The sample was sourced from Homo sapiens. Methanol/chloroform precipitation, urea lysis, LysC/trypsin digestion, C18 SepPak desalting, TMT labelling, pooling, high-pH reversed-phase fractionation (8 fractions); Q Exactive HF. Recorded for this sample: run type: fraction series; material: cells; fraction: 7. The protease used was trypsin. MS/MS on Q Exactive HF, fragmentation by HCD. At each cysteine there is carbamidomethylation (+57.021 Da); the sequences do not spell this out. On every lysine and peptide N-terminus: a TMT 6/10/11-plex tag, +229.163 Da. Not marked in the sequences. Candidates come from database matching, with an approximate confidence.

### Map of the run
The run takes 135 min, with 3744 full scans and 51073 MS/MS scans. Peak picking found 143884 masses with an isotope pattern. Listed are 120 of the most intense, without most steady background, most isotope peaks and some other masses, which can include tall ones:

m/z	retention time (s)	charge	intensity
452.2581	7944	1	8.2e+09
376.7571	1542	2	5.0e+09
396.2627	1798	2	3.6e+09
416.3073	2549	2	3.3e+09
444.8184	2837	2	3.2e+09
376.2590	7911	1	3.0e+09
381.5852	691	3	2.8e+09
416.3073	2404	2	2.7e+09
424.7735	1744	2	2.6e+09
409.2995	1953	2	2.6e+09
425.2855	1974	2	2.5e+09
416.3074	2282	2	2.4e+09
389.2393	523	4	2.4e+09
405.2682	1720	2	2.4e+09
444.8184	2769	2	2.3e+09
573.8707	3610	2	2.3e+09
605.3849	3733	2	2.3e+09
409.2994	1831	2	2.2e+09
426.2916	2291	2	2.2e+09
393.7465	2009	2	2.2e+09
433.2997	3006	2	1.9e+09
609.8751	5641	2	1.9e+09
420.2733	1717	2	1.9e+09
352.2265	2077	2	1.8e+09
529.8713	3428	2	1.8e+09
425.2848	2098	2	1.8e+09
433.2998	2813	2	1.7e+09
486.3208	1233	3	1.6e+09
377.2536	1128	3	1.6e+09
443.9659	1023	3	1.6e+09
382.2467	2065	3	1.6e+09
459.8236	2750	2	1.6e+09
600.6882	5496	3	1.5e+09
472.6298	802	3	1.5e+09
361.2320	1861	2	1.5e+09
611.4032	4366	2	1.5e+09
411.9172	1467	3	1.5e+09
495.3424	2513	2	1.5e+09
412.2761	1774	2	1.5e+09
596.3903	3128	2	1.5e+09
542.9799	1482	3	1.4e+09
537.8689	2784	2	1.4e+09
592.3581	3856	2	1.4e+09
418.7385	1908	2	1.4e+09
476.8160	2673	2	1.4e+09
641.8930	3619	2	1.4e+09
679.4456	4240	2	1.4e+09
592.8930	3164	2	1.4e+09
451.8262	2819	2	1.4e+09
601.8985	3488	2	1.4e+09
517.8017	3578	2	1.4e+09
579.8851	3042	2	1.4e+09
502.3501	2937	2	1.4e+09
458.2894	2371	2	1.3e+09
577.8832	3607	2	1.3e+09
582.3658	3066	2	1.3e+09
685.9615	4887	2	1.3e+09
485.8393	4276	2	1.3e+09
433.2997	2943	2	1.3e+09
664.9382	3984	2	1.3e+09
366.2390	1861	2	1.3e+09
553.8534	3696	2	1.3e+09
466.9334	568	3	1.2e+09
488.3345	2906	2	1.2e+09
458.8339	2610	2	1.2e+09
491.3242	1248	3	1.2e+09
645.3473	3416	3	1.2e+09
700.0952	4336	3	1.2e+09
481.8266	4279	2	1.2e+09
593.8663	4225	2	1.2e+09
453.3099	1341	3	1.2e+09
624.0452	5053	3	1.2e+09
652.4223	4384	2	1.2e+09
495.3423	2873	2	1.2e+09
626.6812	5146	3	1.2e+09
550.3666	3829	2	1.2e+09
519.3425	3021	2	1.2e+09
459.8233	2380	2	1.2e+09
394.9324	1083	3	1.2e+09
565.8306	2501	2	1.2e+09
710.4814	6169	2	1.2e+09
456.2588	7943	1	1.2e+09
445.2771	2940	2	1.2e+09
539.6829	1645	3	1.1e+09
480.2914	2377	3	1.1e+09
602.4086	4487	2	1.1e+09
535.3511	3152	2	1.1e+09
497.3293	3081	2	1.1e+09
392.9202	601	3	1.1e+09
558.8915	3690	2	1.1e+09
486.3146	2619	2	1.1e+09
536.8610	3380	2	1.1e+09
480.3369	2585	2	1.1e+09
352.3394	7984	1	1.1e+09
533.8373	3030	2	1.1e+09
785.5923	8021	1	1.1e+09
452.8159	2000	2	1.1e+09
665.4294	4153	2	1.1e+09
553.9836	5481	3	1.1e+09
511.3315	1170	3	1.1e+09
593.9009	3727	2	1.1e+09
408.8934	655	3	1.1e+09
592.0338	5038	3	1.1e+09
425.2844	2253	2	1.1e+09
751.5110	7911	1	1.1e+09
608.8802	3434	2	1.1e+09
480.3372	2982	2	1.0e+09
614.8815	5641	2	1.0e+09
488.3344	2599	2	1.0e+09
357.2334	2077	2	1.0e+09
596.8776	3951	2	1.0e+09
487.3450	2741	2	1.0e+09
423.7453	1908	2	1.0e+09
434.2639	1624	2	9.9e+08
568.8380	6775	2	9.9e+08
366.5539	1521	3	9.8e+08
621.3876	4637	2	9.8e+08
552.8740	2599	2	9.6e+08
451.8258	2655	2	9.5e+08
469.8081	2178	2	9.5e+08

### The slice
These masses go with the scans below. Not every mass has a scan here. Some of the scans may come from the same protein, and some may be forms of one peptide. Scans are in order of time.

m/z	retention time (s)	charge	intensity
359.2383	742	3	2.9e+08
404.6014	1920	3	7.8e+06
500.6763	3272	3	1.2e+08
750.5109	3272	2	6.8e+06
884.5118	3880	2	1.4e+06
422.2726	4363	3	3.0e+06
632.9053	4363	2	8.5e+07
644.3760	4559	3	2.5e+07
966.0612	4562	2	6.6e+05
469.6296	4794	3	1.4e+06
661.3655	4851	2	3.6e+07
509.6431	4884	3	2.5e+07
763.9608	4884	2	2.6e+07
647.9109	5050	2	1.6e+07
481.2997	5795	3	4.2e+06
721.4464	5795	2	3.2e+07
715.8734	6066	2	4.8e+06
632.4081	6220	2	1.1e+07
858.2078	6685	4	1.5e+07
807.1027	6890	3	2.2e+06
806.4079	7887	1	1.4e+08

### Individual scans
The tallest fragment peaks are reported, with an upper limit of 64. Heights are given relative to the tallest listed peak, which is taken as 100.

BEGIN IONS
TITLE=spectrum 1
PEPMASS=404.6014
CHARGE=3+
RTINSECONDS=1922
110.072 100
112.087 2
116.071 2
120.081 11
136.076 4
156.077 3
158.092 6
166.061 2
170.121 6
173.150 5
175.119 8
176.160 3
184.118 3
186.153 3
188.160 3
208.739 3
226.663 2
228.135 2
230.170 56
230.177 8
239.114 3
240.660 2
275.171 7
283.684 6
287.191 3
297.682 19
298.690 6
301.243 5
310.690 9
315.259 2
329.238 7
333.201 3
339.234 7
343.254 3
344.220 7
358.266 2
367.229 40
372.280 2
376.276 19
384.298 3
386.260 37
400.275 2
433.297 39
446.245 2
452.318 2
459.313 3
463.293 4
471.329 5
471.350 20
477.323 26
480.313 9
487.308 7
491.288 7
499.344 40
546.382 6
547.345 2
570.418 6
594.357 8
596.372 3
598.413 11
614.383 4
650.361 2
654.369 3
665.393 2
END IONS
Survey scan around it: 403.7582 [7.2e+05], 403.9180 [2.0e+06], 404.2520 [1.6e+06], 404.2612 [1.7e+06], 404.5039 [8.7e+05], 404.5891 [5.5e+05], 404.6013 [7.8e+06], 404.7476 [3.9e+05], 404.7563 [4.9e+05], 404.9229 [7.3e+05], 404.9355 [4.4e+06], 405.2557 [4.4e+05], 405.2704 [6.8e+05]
Interpreted peaks:
| m/z | ion |
|---|---|
| 110.07 | H immonium |
| 230.17 | cleaved tag |
| 239.11 | int HT |
| 298.69 | y3-H2O++ |
| 301.24 | a1+ |
| 329.24 | b1+ |
| 358.27 | a2+ |
| 376.28 | y1+ |
| 386.26 | b2+ |
| 459.31 | y2-H2O+ |
| 471.35 | a3+ |
| 477.32 | y2+ |
| 499.34 | b3+ |
| 570.42 | a4+ |
| 596.37 | y3-H2O+ |
| 598.41 | b4+ |
| 614.38 | y3+ |
Leading candidate: VGLVHTK
Confidence: secure, 98%
Protein: SH3 domain-binding protein 4 (SH3BP4, Q9P0V3)

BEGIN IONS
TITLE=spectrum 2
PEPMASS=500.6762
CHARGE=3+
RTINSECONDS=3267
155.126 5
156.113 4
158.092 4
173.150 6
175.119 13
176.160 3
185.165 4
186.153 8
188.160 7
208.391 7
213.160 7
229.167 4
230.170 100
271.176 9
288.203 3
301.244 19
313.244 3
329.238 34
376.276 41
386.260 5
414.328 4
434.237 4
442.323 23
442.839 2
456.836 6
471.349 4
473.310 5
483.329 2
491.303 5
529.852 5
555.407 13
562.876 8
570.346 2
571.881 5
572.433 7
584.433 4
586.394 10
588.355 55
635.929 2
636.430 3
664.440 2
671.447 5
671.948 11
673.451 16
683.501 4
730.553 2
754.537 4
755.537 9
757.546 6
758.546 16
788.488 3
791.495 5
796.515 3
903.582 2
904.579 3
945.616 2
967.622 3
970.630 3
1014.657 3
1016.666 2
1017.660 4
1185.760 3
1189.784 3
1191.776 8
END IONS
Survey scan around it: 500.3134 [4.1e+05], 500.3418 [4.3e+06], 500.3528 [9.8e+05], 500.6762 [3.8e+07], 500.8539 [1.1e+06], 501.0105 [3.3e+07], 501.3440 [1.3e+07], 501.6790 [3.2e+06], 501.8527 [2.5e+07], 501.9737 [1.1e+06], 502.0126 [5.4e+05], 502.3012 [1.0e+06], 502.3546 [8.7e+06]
Interpreted peaks:
| m/z | ion |
|---|---|
| 230.17 | cleaved tag |
| 301.24 | a1+ |
| 329.24 | b1+ |
| 376.28 | y1+ |
| 414.33 | a2+ |
| 442.32 | b2+ |
| 456.84 | b4++ |
| 471.35 | int LK |
| 473.31 | y4++ |
| 491.30 | y2+ |
| 529.85 | y5++ |
| 555.41 | b3+ |
| 562.88 | b6++ |
| 570.35 | y3-H2O+ |
| 584.43 | int ILK |
| 586.39 | y6++ |
| 588.36 | y3+ |
| 945.62 | y4+ |
Leading candidate: VILKPDK
Confidence: secure, 99%
Protein: Pre-mRNA-processing-splicing factor 8 (PRPF8, Q6P2Q9)

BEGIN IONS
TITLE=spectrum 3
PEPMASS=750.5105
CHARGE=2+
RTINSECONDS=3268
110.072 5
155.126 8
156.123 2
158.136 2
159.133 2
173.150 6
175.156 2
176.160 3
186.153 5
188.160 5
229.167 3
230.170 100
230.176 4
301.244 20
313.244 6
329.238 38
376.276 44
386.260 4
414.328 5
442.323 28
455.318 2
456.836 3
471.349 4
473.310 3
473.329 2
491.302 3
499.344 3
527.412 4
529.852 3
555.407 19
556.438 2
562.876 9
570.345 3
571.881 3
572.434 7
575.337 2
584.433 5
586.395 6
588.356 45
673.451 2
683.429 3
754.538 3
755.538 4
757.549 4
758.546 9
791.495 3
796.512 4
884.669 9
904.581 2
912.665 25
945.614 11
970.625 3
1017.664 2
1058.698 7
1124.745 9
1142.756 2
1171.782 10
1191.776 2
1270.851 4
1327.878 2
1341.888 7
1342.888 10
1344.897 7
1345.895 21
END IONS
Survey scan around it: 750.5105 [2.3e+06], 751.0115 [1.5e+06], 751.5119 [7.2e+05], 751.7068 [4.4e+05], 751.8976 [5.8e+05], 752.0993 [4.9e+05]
Same neutral mass as scan 2, in a different charge state and at about the same time. The peaks in common include that scan's b6++, y1+, y2+, y3+, y4+, y4++, y5++ and y6++.
Interpreted peaks:
| m/z | ion |
|---|---|
| 230.17 | cleaved tag |
| 301.24 | a1+ |
| 329.24 | b1+ |
| 376.28 | y1+ |
| 414.33 | a2+ |
| 442.32 | b2+ |
| 455.32 | int KP |
| 456.84 | b4++ |
| 471.35 | int LK |
| 473.31 | y4++ |
| 491.30 | y2+ |
| 527.41 | a3+ |
| 529.85 | y5++ |
| 555.41 | b3+ |
| 562.88 | b6++ |
| 570.35 | y3-H2O+ |
| 584.43 | int ILK |
| 586.40 | y6++ |
| 588.36 | y3+ |
| 683.43 | int LKPD |
| 884.67 | a4+ |
| 912.67 | b4+ |
| 945.61 | y4+ |
| 1058.70 | y5+ |
| 1124.75 | b6+ |
| 1171.78 | y6+ |
Leading candidate: VILKPDK
Confidence: secure, 99%
Protein: Pre-mRNA-processing-splicing factor 8 (PRPF8, Q6P2Q9)

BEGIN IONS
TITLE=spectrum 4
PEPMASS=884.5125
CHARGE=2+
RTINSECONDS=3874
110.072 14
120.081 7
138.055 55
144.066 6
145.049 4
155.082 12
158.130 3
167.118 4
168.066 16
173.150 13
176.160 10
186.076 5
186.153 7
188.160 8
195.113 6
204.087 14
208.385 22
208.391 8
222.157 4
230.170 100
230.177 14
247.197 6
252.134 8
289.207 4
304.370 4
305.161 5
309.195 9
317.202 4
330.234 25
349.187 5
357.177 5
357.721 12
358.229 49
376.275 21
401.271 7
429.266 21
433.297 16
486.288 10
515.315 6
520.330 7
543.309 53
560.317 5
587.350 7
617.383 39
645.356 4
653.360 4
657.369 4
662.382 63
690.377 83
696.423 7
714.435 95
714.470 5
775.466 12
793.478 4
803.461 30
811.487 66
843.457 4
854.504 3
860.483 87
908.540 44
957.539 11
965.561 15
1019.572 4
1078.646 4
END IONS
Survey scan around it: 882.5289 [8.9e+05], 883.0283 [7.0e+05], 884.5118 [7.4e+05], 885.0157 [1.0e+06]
Interpreted peaks:
| m/z | ion |
|---|---|
| 120.08 | F immonium |
| 155.08 | int GP |
| 167.12 | int PP-CO |
| 195.11 | int PP |
| 230.17 | cleaved tag |
| 252.13 | int GPP |
| 330.23 | a1+ |
| 349.19 | int GPPP |
| 358.23 | b1+ |
| 376.28 | y1+ |
| 401.27 | a2+ |
| 429.27 | b2+ |
| 433.30 | y2+ |
| 486.29 | b3+ |
| 515.32 | a4+ |
| 520.33 | y3+ |
| 543.31 | b4+ |
| 617.38 | y4+ |
| 662.38 | a5+ |
| 690.38 | b5+ |
| 696.42 | y5-H2O+ |
| 714.44 | y5+ |
| 775.47 | a6+ |
| 793.48 | y6-H2O+ |
| 803.46 | b6+ |
| 811.49 | y6+ |
| 843.46 | b7-NH3+ |
| 860.48 | b7+ |
| 908.54 | y7+ |
| 957.54 | b8+ |
| 965.56 | y8+ |
| 1078.65 | y9+ |
Leading candidate: QAGGFLGPPPPSGK
Confidence: secure, 99%
Protein: Calcium load-activated calcium channel (TMCO1, Q9UM00)

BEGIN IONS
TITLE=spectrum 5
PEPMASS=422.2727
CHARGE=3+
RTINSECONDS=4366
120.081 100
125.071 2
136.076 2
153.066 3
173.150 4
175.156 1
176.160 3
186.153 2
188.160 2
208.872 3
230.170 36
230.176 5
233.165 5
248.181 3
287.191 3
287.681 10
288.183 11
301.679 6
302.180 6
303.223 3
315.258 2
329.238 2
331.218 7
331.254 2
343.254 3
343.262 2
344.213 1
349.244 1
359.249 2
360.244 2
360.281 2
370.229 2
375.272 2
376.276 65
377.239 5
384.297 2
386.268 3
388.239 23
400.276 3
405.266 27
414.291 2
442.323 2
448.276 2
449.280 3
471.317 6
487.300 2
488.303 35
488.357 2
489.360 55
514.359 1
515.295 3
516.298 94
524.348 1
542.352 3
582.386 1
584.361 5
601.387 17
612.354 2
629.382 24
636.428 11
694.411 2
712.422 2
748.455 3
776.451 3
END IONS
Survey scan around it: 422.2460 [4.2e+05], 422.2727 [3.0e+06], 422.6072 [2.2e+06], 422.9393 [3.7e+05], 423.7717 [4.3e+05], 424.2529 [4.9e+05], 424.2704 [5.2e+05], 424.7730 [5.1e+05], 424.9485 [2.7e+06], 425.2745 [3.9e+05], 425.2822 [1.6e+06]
Interpreted peaks:
| m/z | ion |
|---|---|
| 120.08 | F immonium |
| 230.17 | cleaved tag |
| 303.22 | a1+ |
| 331.22 | b1+ |
| 359.25 | y1-NH3+ |
| 360.24 | a2+ |
| 370.23 | b2-H2O+ |
| 376.28 | y1+ |
| 388.24 | b2+ |
| 488.30 | a3+ |
| 489.36 | y2+ |
| 516.30 | b3+ |
| 601.39 | a4+ |
| 612.35 | b4-NH3+ |
| 629.38 | b4+ |
| 636.43 | y3+ |
| 748.46 | a5+ |
| 776.45 | b5+ |
Leading candidate: TGQLFLK
Confidence: secure, 99%
Protein: Pre-mRNA-processing-splicing factor 8 (PRPF8, Q6P2Q9)

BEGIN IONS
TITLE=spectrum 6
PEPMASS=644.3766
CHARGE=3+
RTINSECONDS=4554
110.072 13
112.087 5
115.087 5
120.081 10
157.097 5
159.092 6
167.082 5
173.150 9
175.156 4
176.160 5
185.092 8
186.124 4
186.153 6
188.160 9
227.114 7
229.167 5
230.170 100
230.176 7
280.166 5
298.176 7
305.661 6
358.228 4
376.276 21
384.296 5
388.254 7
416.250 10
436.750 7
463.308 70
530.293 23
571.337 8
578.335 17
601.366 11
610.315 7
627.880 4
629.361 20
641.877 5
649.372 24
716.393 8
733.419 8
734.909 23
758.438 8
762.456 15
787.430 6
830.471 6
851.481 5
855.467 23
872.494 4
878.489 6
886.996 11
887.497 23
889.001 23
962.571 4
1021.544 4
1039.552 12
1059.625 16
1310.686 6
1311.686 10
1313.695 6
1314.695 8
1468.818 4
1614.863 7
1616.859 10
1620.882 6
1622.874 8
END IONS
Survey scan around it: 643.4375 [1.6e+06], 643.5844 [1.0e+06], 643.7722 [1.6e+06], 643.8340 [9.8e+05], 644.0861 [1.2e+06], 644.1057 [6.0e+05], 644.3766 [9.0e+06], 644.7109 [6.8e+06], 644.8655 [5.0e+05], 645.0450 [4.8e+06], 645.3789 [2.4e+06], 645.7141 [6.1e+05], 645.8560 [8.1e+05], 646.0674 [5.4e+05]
Interpreted peaks:
| m/z | ion |
|---|---|
| 112.09 | R-NH3 immonium |
| 157.10 | int PS-CO |
| 159.09 | W immonium |
| 167.08 | int PS-H2O |
| 185.09 | int PS |
| 230.17 | cleaved tag |
| 280.17 | int PSL-H2O |
| 298.18 | int PSL |
| 376.28 | y1+ |
| 388.25 | a1+ |
| 416.25 | b1+ |
| 436.75 | b5++ |
| 463.31 | y2+ |
| 530.29 | b2+ |
| 578.34 | y3+ |
| 601.37 | a3+ |
| 629.36 | b3+ |
| 641.88 | b9++ |
| 649.37 | y4+ |
| 716.39 | b4+ |
| 734.91 | b11++ |
| 758.44 | y12++ |
| 762.46 | y5+ |
| 855.47 | b5-NH3+ |
| 872.49 | b5+ |
| 962.57 | y7+ |
| 1039.55 | b7-NH3+ |
| 1059.63 | y8+ |
| 1468.82 | b11+ |
Leading candidate: WNVSRPSLLADSK
Confidence: secure, 99%
Protein: Pre-mRNA-processing-splicing factor 8 (PRPF8, Q6P2Q9)

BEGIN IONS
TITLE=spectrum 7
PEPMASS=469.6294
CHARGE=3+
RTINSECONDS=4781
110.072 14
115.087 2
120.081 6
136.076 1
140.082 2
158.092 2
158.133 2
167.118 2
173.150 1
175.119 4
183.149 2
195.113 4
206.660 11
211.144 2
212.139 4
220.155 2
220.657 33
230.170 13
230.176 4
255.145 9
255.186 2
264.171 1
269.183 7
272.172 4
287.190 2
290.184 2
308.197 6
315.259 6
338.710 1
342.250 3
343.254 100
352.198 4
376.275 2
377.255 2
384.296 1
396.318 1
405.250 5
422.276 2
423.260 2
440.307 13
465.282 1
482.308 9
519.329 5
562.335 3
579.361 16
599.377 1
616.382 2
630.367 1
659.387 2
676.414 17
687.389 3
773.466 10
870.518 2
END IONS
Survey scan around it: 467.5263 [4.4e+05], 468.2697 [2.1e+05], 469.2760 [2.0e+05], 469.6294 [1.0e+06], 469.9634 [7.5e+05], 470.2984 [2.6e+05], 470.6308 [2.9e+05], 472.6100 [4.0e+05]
Interpreted peaks:
| m/z | ion |
|---|---|
| 158.09 | y1-NH3+ |
| 167.12 | int PP-CO |
| 175.12 | y1+ |
| 183.15 | int PL-CO |
| 195.11 | int PP |
| 211.14 | int PL |
| 230.17 | cleaved tag |
| 255.15 | y2-NH3+ |
| 272.17 | y2+ |
| 290.18 | y5++ |
| 308.20 | int PPL |
| 315.26 | a1+ |
| 338.71 | y6++ |
| 343.25 | b1+ |
| 405.25 | int PPPL |
| 440.31 | b2+ |
| 465.28 | y4-NH3+ |
| 482.31 | y4+ |
| 562.34 | y5-NH3+ |
| 579.36 | y5+ |
| 659.39 | y6-NH3+ |
| 676.41 | y6+ |
| 773.47 | y7+ |
| 870.52 | y8+ |
Leading candidate: LPPPPPPPLPR
Confidence: secure, 99%
Protein: RNA-binding protein 15 (RBM15, Q96T37)

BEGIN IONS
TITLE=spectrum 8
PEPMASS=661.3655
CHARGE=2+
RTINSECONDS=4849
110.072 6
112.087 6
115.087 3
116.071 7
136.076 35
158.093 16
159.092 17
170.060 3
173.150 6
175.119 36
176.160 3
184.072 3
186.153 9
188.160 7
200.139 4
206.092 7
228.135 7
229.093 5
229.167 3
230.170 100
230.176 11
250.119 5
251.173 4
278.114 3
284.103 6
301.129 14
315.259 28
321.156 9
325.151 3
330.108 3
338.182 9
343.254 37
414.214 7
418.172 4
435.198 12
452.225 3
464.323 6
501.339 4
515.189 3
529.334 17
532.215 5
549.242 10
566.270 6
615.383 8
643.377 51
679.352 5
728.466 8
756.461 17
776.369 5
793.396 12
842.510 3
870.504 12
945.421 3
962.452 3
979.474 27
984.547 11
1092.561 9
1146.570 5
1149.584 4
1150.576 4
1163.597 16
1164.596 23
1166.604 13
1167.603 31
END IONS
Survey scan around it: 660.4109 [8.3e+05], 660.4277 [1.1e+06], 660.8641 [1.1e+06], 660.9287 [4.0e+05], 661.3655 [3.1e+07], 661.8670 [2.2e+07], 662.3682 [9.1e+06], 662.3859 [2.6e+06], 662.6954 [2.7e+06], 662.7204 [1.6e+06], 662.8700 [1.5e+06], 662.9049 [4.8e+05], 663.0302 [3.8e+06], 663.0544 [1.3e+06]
Interpreted peaks:
| m/z | ion |
|---|---|
| 112.09 | R-NH3 immonium |
| 136.08 | Y immonium |
| 158.09 | y1-NH3+ |
| 159.09 | W immonium |
| 175.12 | y1+ |
| 200.14 | int NL-CO |
| 228.14 | int NL |
| 229.09 | int NN |
| 230.17 | cleaved tag |
| 250.12 | int NY-CO |
| 278.11 | int NY |
| 301.13 | int WN |
| 315.26 | a1+ |
| 321.16 | y2-NH3+ |
| 338.18 | y2+ |
| 343.25 | b1+ |
| 414.21 | int WNL |
| 435.20 | y3-NH3+ |
| 452.23 | y3+ |
| 501.34 | a2+ |
| 529.33 | b2+ |
| 549.24 | y4-NH3+ |
| 566.27 | y4+ |
| 615.38 | a3+ |
| 643.38 | b3+ |
| 679.35 | y5+ |
| 728.47 | a4+ |
| 756.46 | b4+ |
| 776.37 | y6-NH3+ |
| 793.40 | y6+ |
| 842.51 | a5+ |
| 870.50 | b5+ |
| 962.45 | y7-NH3+ |
| 979.47 | y7+ |
| 984.55 | b6+ |
Leading candidate: LWNLNNYR
Confidence: secure, 99%
Protein: Pre-mRNA-processing-splicing factor 8 (PRPF8, Q6P2Q9)

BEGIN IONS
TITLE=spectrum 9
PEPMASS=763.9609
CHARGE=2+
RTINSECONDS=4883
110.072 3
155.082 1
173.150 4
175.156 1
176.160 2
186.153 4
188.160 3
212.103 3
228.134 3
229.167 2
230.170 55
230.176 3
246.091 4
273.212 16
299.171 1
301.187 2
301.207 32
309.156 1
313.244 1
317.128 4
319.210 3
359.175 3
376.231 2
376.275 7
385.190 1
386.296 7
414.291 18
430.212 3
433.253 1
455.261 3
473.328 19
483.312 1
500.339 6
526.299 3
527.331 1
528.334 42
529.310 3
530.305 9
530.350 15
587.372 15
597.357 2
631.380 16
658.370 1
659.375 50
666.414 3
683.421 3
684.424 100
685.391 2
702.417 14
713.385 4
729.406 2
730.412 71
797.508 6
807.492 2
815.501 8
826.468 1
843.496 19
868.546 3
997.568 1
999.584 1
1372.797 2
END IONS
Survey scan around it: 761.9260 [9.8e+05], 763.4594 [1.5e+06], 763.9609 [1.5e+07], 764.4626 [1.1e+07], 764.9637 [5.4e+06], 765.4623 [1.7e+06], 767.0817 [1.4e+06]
Interpreted peaks:
| m/z | ion |
|---|---|
| 155.08 | int PG |
| 212.10 | int PGG |
| 228.13 | int LN |
| 230.17 | cleaved tag |
| 246.09 | int NM |
| 273.21 | a1+ |
| 301.21 | b1+ |
| 309.16 | int PGGP |
| 317.13 | int NMA |
| 359.18 | int LNM |
| 376.28 | y1+ |
| 386.30 | a2+ |
| 414.29 | b2+ |
| 430.21 | int LNMA |
| 473.33 | y2+ |
| 500.34 | a3+ |
| 528.33 | b3+ |
| 530.35 | y3+ |
| 587.37 | y4+ |
| 631.38 | a4+ |
| 659.38 | b4+ |
| 684.42 | y5+ |
| 702.42 | a5+ |
| 713.39 | b5-NH3+ |
| 730.41 | b5+ |
| 797.51 | y6+ |
| 815.50 | a6+ |
| 826.47 | b6-NH3+ |
| 843.50 | b6+ |
| 868.55 | y7+ |
| 997.57 | b8+ |
| 999.58 | y8+ |
Leading candidate: ALNMAIPGGPK
Confidence: secure, 99%
Protein: Pre-mRNA-processing-splicing factor 8 (PRPF8, Q6P2Q9)

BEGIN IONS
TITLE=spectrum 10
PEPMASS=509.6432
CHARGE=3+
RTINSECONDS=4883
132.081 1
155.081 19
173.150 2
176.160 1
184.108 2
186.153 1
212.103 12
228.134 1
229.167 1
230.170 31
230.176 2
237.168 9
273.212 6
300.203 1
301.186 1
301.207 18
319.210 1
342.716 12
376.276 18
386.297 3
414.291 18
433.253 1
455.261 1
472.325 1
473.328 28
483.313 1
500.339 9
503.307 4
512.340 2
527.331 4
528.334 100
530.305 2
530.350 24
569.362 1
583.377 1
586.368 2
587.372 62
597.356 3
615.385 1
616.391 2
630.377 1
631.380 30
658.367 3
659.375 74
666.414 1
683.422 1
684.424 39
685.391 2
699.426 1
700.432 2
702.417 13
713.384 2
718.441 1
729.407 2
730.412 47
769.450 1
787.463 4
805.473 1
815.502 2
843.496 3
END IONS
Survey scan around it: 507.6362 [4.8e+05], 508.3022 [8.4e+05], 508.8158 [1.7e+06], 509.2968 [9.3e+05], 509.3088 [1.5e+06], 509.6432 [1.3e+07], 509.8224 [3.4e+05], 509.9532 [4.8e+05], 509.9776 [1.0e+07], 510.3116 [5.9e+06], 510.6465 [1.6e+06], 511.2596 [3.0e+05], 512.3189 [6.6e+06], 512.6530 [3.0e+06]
The same neutral mass as scan 9, in a different charge state and at about the same time. Shared peaks include scan 9's b4+, b5+, b6+, y1+, y2+, y3+, y4+ and y5+.
Interpreted peaks:
| m/z | ion |
|---|---|
| 155.08 | int PG |
| 212.10 | int PGG |
| 228.13 | int LN |
| 230.17 | cleaved tag |
| 237.17 | y2++ |
| 273.21 | a1+ |
| 301.21 | b1+ |
| 342.72 | y5++ |
| 376.28 | y1+ |
| 386.30 | a2+ |
| 414.29 | b2+ |
| 473.33 | y2+ |
| 500.34 | a3+ |
| 512.34 | y3-H2O+ |
| 528.33 | b3+ |
| 530.35 | y3+ |
| 569.36 | y4-H2O+ |
| 587.37 | y4+ |
| 631.38 | a4+ |
| 659.38 | b4+ |
| 684.42 | y5+ |
| 702.42 | a5+ |
| 713.38 | b5-NH3+ |
| 730.41 | b5+ |
| 815.50 | a6+ |
| 843.50 | b6+ |
Leading candidate: ALNMAIPGGPK
Confidence: secure, 99%
Protein: Pre-mRNA-processing-splicing factor 8 (PRPF8, Q6P2Q9)

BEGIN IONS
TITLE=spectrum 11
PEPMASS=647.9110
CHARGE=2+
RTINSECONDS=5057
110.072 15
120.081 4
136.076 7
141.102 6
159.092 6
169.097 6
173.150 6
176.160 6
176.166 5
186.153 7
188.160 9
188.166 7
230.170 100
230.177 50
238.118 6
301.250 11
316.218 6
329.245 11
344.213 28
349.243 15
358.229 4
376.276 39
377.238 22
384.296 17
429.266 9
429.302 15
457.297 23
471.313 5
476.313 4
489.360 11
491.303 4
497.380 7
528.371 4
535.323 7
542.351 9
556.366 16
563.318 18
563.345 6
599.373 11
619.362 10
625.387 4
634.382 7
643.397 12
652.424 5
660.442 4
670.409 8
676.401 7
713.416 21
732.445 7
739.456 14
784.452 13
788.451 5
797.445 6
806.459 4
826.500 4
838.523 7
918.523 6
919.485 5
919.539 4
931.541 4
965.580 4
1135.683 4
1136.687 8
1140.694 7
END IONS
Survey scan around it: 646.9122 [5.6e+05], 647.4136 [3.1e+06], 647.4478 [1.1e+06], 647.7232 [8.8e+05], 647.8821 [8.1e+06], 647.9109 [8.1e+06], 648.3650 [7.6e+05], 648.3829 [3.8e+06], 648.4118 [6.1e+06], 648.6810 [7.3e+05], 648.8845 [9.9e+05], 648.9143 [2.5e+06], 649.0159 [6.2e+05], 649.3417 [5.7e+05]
Interpreted peaks:
| m/z | ion |
|---|---|
| 136.08 | Y immonium |
| 230.17 | cleaved tag |
| 316.22 | a1+ |
| 344.21 | b1+ |
| 376.28 | y1+ |
| 429.30 | a2+ |
| 457.30 | b2+ |
| 489.36 | y2+ |
| 528.37 | a3+ |
| 556.37 | b3+ |
| 625.39 | b4-H2O+ |
| 643.40 | b4+ |
| 652.42 | y3+ |
| 739.46 | y4+ |
| 788.45 | b5-H2O+ |
| 806.46 | b5+ |
| 838.52 | y5+ |
| 919.54 | b6+ |
Leading candidate: NLVSYLK
Confidence: secure, 99%
Protein: RNA-binding protein 15 (RBM15, Q96T37) (or a close relative)

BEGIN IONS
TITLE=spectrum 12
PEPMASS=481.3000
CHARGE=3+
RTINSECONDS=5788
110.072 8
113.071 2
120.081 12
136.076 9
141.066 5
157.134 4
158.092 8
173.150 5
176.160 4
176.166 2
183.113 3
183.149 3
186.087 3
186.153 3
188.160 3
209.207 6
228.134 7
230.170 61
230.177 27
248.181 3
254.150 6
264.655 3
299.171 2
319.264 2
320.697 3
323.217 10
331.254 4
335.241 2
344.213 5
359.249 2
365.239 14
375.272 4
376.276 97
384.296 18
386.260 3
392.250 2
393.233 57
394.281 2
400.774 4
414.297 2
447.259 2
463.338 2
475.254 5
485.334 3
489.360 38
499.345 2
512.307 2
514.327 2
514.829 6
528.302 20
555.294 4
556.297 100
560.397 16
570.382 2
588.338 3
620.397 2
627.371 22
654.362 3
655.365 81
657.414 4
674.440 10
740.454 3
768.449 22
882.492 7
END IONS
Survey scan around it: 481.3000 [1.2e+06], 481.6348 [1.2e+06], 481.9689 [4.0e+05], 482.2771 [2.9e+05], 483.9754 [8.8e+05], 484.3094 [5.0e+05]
Interpreted peaks:
| m/z | ion |
|---|---|
| 136.08 | Y immonium |
| 158.09 | int NA-CO |
| 186.09 | int NA |
| 228.13 | int LN |
| 230.17 | cleaved tag |
| 299.17 | int LNA |
| 359.25 | y1-NH3+ |
| 365.24 | a1+ |
| 376.28 | y1+ |
| 393.23 | b1+ |
| 489.36 | y2+ |
| 528.30 | a2+ |
| 556.30 | b2+ |
| 560.40 | y3+ |
| 627.37 | a3+ |
| 655.37 | b3+ |
| 657.41 | y4-NH3+ |
| 674.44 | y4+ |
| 740.45 | a4+ |
| 768.45 | b4+ |
| 882.49 | b5+ |
Leading candidate: YYVLNALK
Confidence: secure, 99%
Protein: Pre-mRNA-processing-splicing factor 8 (PRPF8, Q6P2Q9)

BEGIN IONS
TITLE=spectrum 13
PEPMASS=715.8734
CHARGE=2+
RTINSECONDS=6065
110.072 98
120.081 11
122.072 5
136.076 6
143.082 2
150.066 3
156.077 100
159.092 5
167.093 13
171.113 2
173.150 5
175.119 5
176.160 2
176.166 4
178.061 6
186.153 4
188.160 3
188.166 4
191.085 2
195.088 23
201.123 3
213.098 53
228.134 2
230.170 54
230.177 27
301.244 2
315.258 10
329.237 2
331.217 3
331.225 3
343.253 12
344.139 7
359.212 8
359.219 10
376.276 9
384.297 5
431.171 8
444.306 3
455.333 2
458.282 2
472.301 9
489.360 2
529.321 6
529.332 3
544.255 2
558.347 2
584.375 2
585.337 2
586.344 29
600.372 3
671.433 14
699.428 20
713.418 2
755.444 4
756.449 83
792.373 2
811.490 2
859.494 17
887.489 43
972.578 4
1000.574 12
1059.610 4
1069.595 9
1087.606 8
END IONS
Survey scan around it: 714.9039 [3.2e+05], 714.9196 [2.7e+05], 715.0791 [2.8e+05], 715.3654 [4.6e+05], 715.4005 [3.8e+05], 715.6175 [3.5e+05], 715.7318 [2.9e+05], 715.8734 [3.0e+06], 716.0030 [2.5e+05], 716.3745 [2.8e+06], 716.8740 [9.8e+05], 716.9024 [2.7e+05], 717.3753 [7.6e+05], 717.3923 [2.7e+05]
Interpreted peaks:
| m/z | ion |
|---|---|
| 110.07 | H immonium |
| 156.08 | y1+ |
| 171.11 | int LG |
| 195.09 | y2-H2O+ |
| 201.12 | int LS |
| 213.10 | y2+ |
| 228.13 | int LGG |
| 230.17 | cleaved tag |
| 331.22 | a1+ |
| 344.14 | y3+ |
| 359.21 | b1+ |
| 431.17 | y4+ |
| 444.31 | a2+ |
| 472.30 | b2+ |
| 529.32 | b3+ |
| 544.26 | y5+ |
| 558.35 | a4+ |
| 586.34 | b4+ |
| 671.43 | a5+ |
| 699.43 | b5+ |
| 756.45 | b6+ |
| 859.49 | a7+ |
| 887.49 | b7+ |
| 972.58 | a8+ |
| 1000.57 | b8+ |
| 1059.61 | a9+ |
| 1069.60 | b9-H2O+ |
| 1087.61 | b9+ |
Leading candidate: ELGGLGMLSMGH
Confidence: secure, 99%
Protein: Pre-mRNA-processing-splicing factor 8 (PRPF8, Q6P2Q9)

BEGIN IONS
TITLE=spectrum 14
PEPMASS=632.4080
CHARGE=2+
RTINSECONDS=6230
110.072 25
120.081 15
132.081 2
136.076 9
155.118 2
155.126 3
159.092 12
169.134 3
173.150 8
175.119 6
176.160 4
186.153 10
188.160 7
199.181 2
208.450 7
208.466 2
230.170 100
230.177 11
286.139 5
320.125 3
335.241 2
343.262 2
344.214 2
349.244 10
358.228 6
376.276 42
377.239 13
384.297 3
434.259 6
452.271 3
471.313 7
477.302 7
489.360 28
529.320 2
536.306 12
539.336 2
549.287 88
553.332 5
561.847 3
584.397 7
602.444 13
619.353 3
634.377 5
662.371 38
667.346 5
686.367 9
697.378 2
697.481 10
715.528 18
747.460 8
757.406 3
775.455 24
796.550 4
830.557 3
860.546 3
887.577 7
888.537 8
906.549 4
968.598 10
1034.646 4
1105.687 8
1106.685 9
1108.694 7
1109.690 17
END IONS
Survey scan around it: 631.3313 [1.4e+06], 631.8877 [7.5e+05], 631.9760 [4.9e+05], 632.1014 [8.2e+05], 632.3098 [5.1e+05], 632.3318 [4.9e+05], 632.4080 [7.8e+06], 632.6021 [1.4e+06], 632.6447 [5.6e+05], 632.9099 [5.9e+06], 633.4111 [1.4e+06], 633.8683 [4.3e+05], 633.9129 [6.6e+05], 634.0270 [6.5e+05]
Interpreted peaks:
| m/z | ion |
|---|---|
| 120.08 | F immonium |
| 230.17 | cleaved tag |
| 286.14 | int GDL |
| 349.24 | a1+ |
| 376.28 | y1+ |
| 377.24 | b1+ |
| 434.26 | b2+ |
| 489.36 | y2+ |
| 549.29 | b3+ |
| 602.44 | y3+ |
| 634.38 | a4+ |
| 662.37 | b4+ |
| 715.53 | y4+ |
| 747.46 | a5+ |
| 775.46 | b5+ |
| 830.56 | y5+ |
| 860.55 | a6+ |
| 887.58 | y6+ |
| 888.54 | b6+ |
Leading candidate: FGDLILK
Confidence: probable, 95%
Protein: Pre-mRNA-processing-splicing factor 8 (PRPF8, Q6P2Q9) (or a close relative)

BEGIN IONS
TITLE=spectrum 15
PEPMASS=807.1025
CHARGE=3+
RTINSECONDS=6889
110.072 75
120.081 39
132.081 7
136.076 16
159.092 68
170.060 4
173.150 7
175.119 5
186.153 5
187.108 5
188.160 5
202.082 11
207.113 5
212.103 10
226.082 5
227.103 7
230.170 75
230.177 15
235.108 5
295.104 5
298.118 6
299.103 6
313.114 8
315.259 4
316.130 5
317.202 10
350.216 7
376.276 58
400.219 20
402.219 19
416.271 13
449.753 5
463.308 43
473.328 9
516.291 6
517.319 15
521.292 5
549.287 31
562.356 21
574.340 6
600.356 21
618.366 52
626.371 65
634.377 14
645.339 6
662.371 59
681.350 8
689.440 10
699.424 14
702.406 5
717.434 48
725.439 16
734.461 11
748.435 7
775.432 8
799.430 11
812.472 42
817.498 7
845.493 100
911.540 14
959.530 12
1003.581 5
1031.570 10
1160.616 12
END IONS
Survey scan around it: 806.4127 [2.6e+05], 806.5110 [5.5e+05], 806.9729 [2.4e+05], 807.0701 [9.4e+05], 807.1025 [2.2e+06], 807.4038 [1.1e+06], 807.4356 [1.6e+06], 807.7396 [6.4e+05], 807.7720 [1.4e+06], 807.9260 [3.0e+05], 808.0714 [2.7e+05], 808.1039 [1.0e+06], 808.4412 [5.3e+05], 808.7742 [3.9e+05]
Interpreted peaks:
| m/z | ion |
|---|---|
| 120.08 | F immonium |
| 136.08 | Y immonium |
| 159.09 | W immonium |
| 187.11 | int VS |
| 202.08 | int NS |
| 207.11 | int SF-CO |
| 230.17 | cleaved tag |
| 235.11 | int SF |
| 298.12 | int WE-H2O |
| 316.13 | int WE |
| 317.20 | b1+ |
| 376.28 | y1+ |
| 416.27 | b2+ |
| 463.31 | y2+ |
| 517.32 | b3+ |
| 521.29 | y7-NH3++ |
| 600.36 | b4-H2O+ |
| 618.37 | b4+ |
| 626.37 | y3+ |
| 689.44 | a5+ |
| 699.42 | b5-H2O+ |
| 717.43 | b5+ |
| 725.44 | y4+ |
| 812.47 | y5+ |
| 817.50 | a6+ |
| 845.49 | b6+ |
| 911.54 | y6+ |
| 1003.58 | a7+ |
| 1031.57 | b7+ |
| 1160.62 | b8+ |
Leading candidate: SVTTVQWENSFVSVYSK
Confidence: secure, 99%
Protein: Pre-mRNA-processing-splicing factor 8 (PRPF8, Q6P2Q9)

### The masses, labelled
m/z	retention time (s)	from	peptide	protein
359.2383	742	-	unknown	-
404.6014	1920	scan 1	VGLVHTK	SH3BP4
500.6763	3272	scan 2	VILKPDK	PRPF8
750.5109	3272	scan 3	VILKPDK	PRPF8
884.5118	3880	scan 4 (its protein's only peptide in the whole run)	QAGGFLGPPPPSGK	TMCO1 (rests on one peptide)
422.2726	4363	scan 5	TGQLFLK	PRPF8
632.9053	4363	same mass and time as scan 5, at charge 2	TGQLFLK	PRPF8
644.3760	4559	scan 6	WNVSRPSLLADSK	PRPF8
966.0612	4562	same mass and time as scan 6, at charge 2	WNVSRPSLLADSK	PRPF8
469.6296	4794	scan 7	LPPPPPPPLPR	RBM15
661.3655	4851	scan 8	LWNLNNYR	PRPF8
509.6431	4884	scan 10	ALNMAIPGGPK	PRPF8
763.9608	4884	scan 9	ALNMAIPGGPK	PRPF8
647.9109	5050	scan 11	NLVSYLK	RBM15 (or a close relative)
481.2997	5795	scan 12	YYVLNALK	PRPF8
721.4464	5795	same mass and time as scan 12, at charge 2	YYVLNALK	PRPF8
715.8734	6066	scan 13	ELGGLGMLSMGH	PRPF8
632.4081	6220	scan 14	FGDLILK	PRPF8 (or a close relative)
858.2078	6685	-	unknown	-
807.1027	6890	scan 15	SVTTVQWENSFVSVYSK	PRPF8
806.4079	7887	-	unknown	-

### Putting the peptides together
- Scans 2, 3, 5, 6, 8, 9, 10, 12, 13, 14 and 15: 9 peptides of Pre-mRNA-processing-splicing factor 8 (PRPF8, Q6P2Q9). These scans cover residues 268-278, 453-460, 1164-1180, 1321-1332, 1464-1471, 1637-1649, 1814-1820, 1902-1908 and 1952-1958 of its 2335 residues. 1 of the peptides could also come from a close relative.
- Scans 7 and 11: 2 peptides of RNA-binding protein 15 (RBM15, Q96T37). These scans cover residues 315-325 and 890-896 of its 977 residues. 1 of the peptides could also come from a close relative.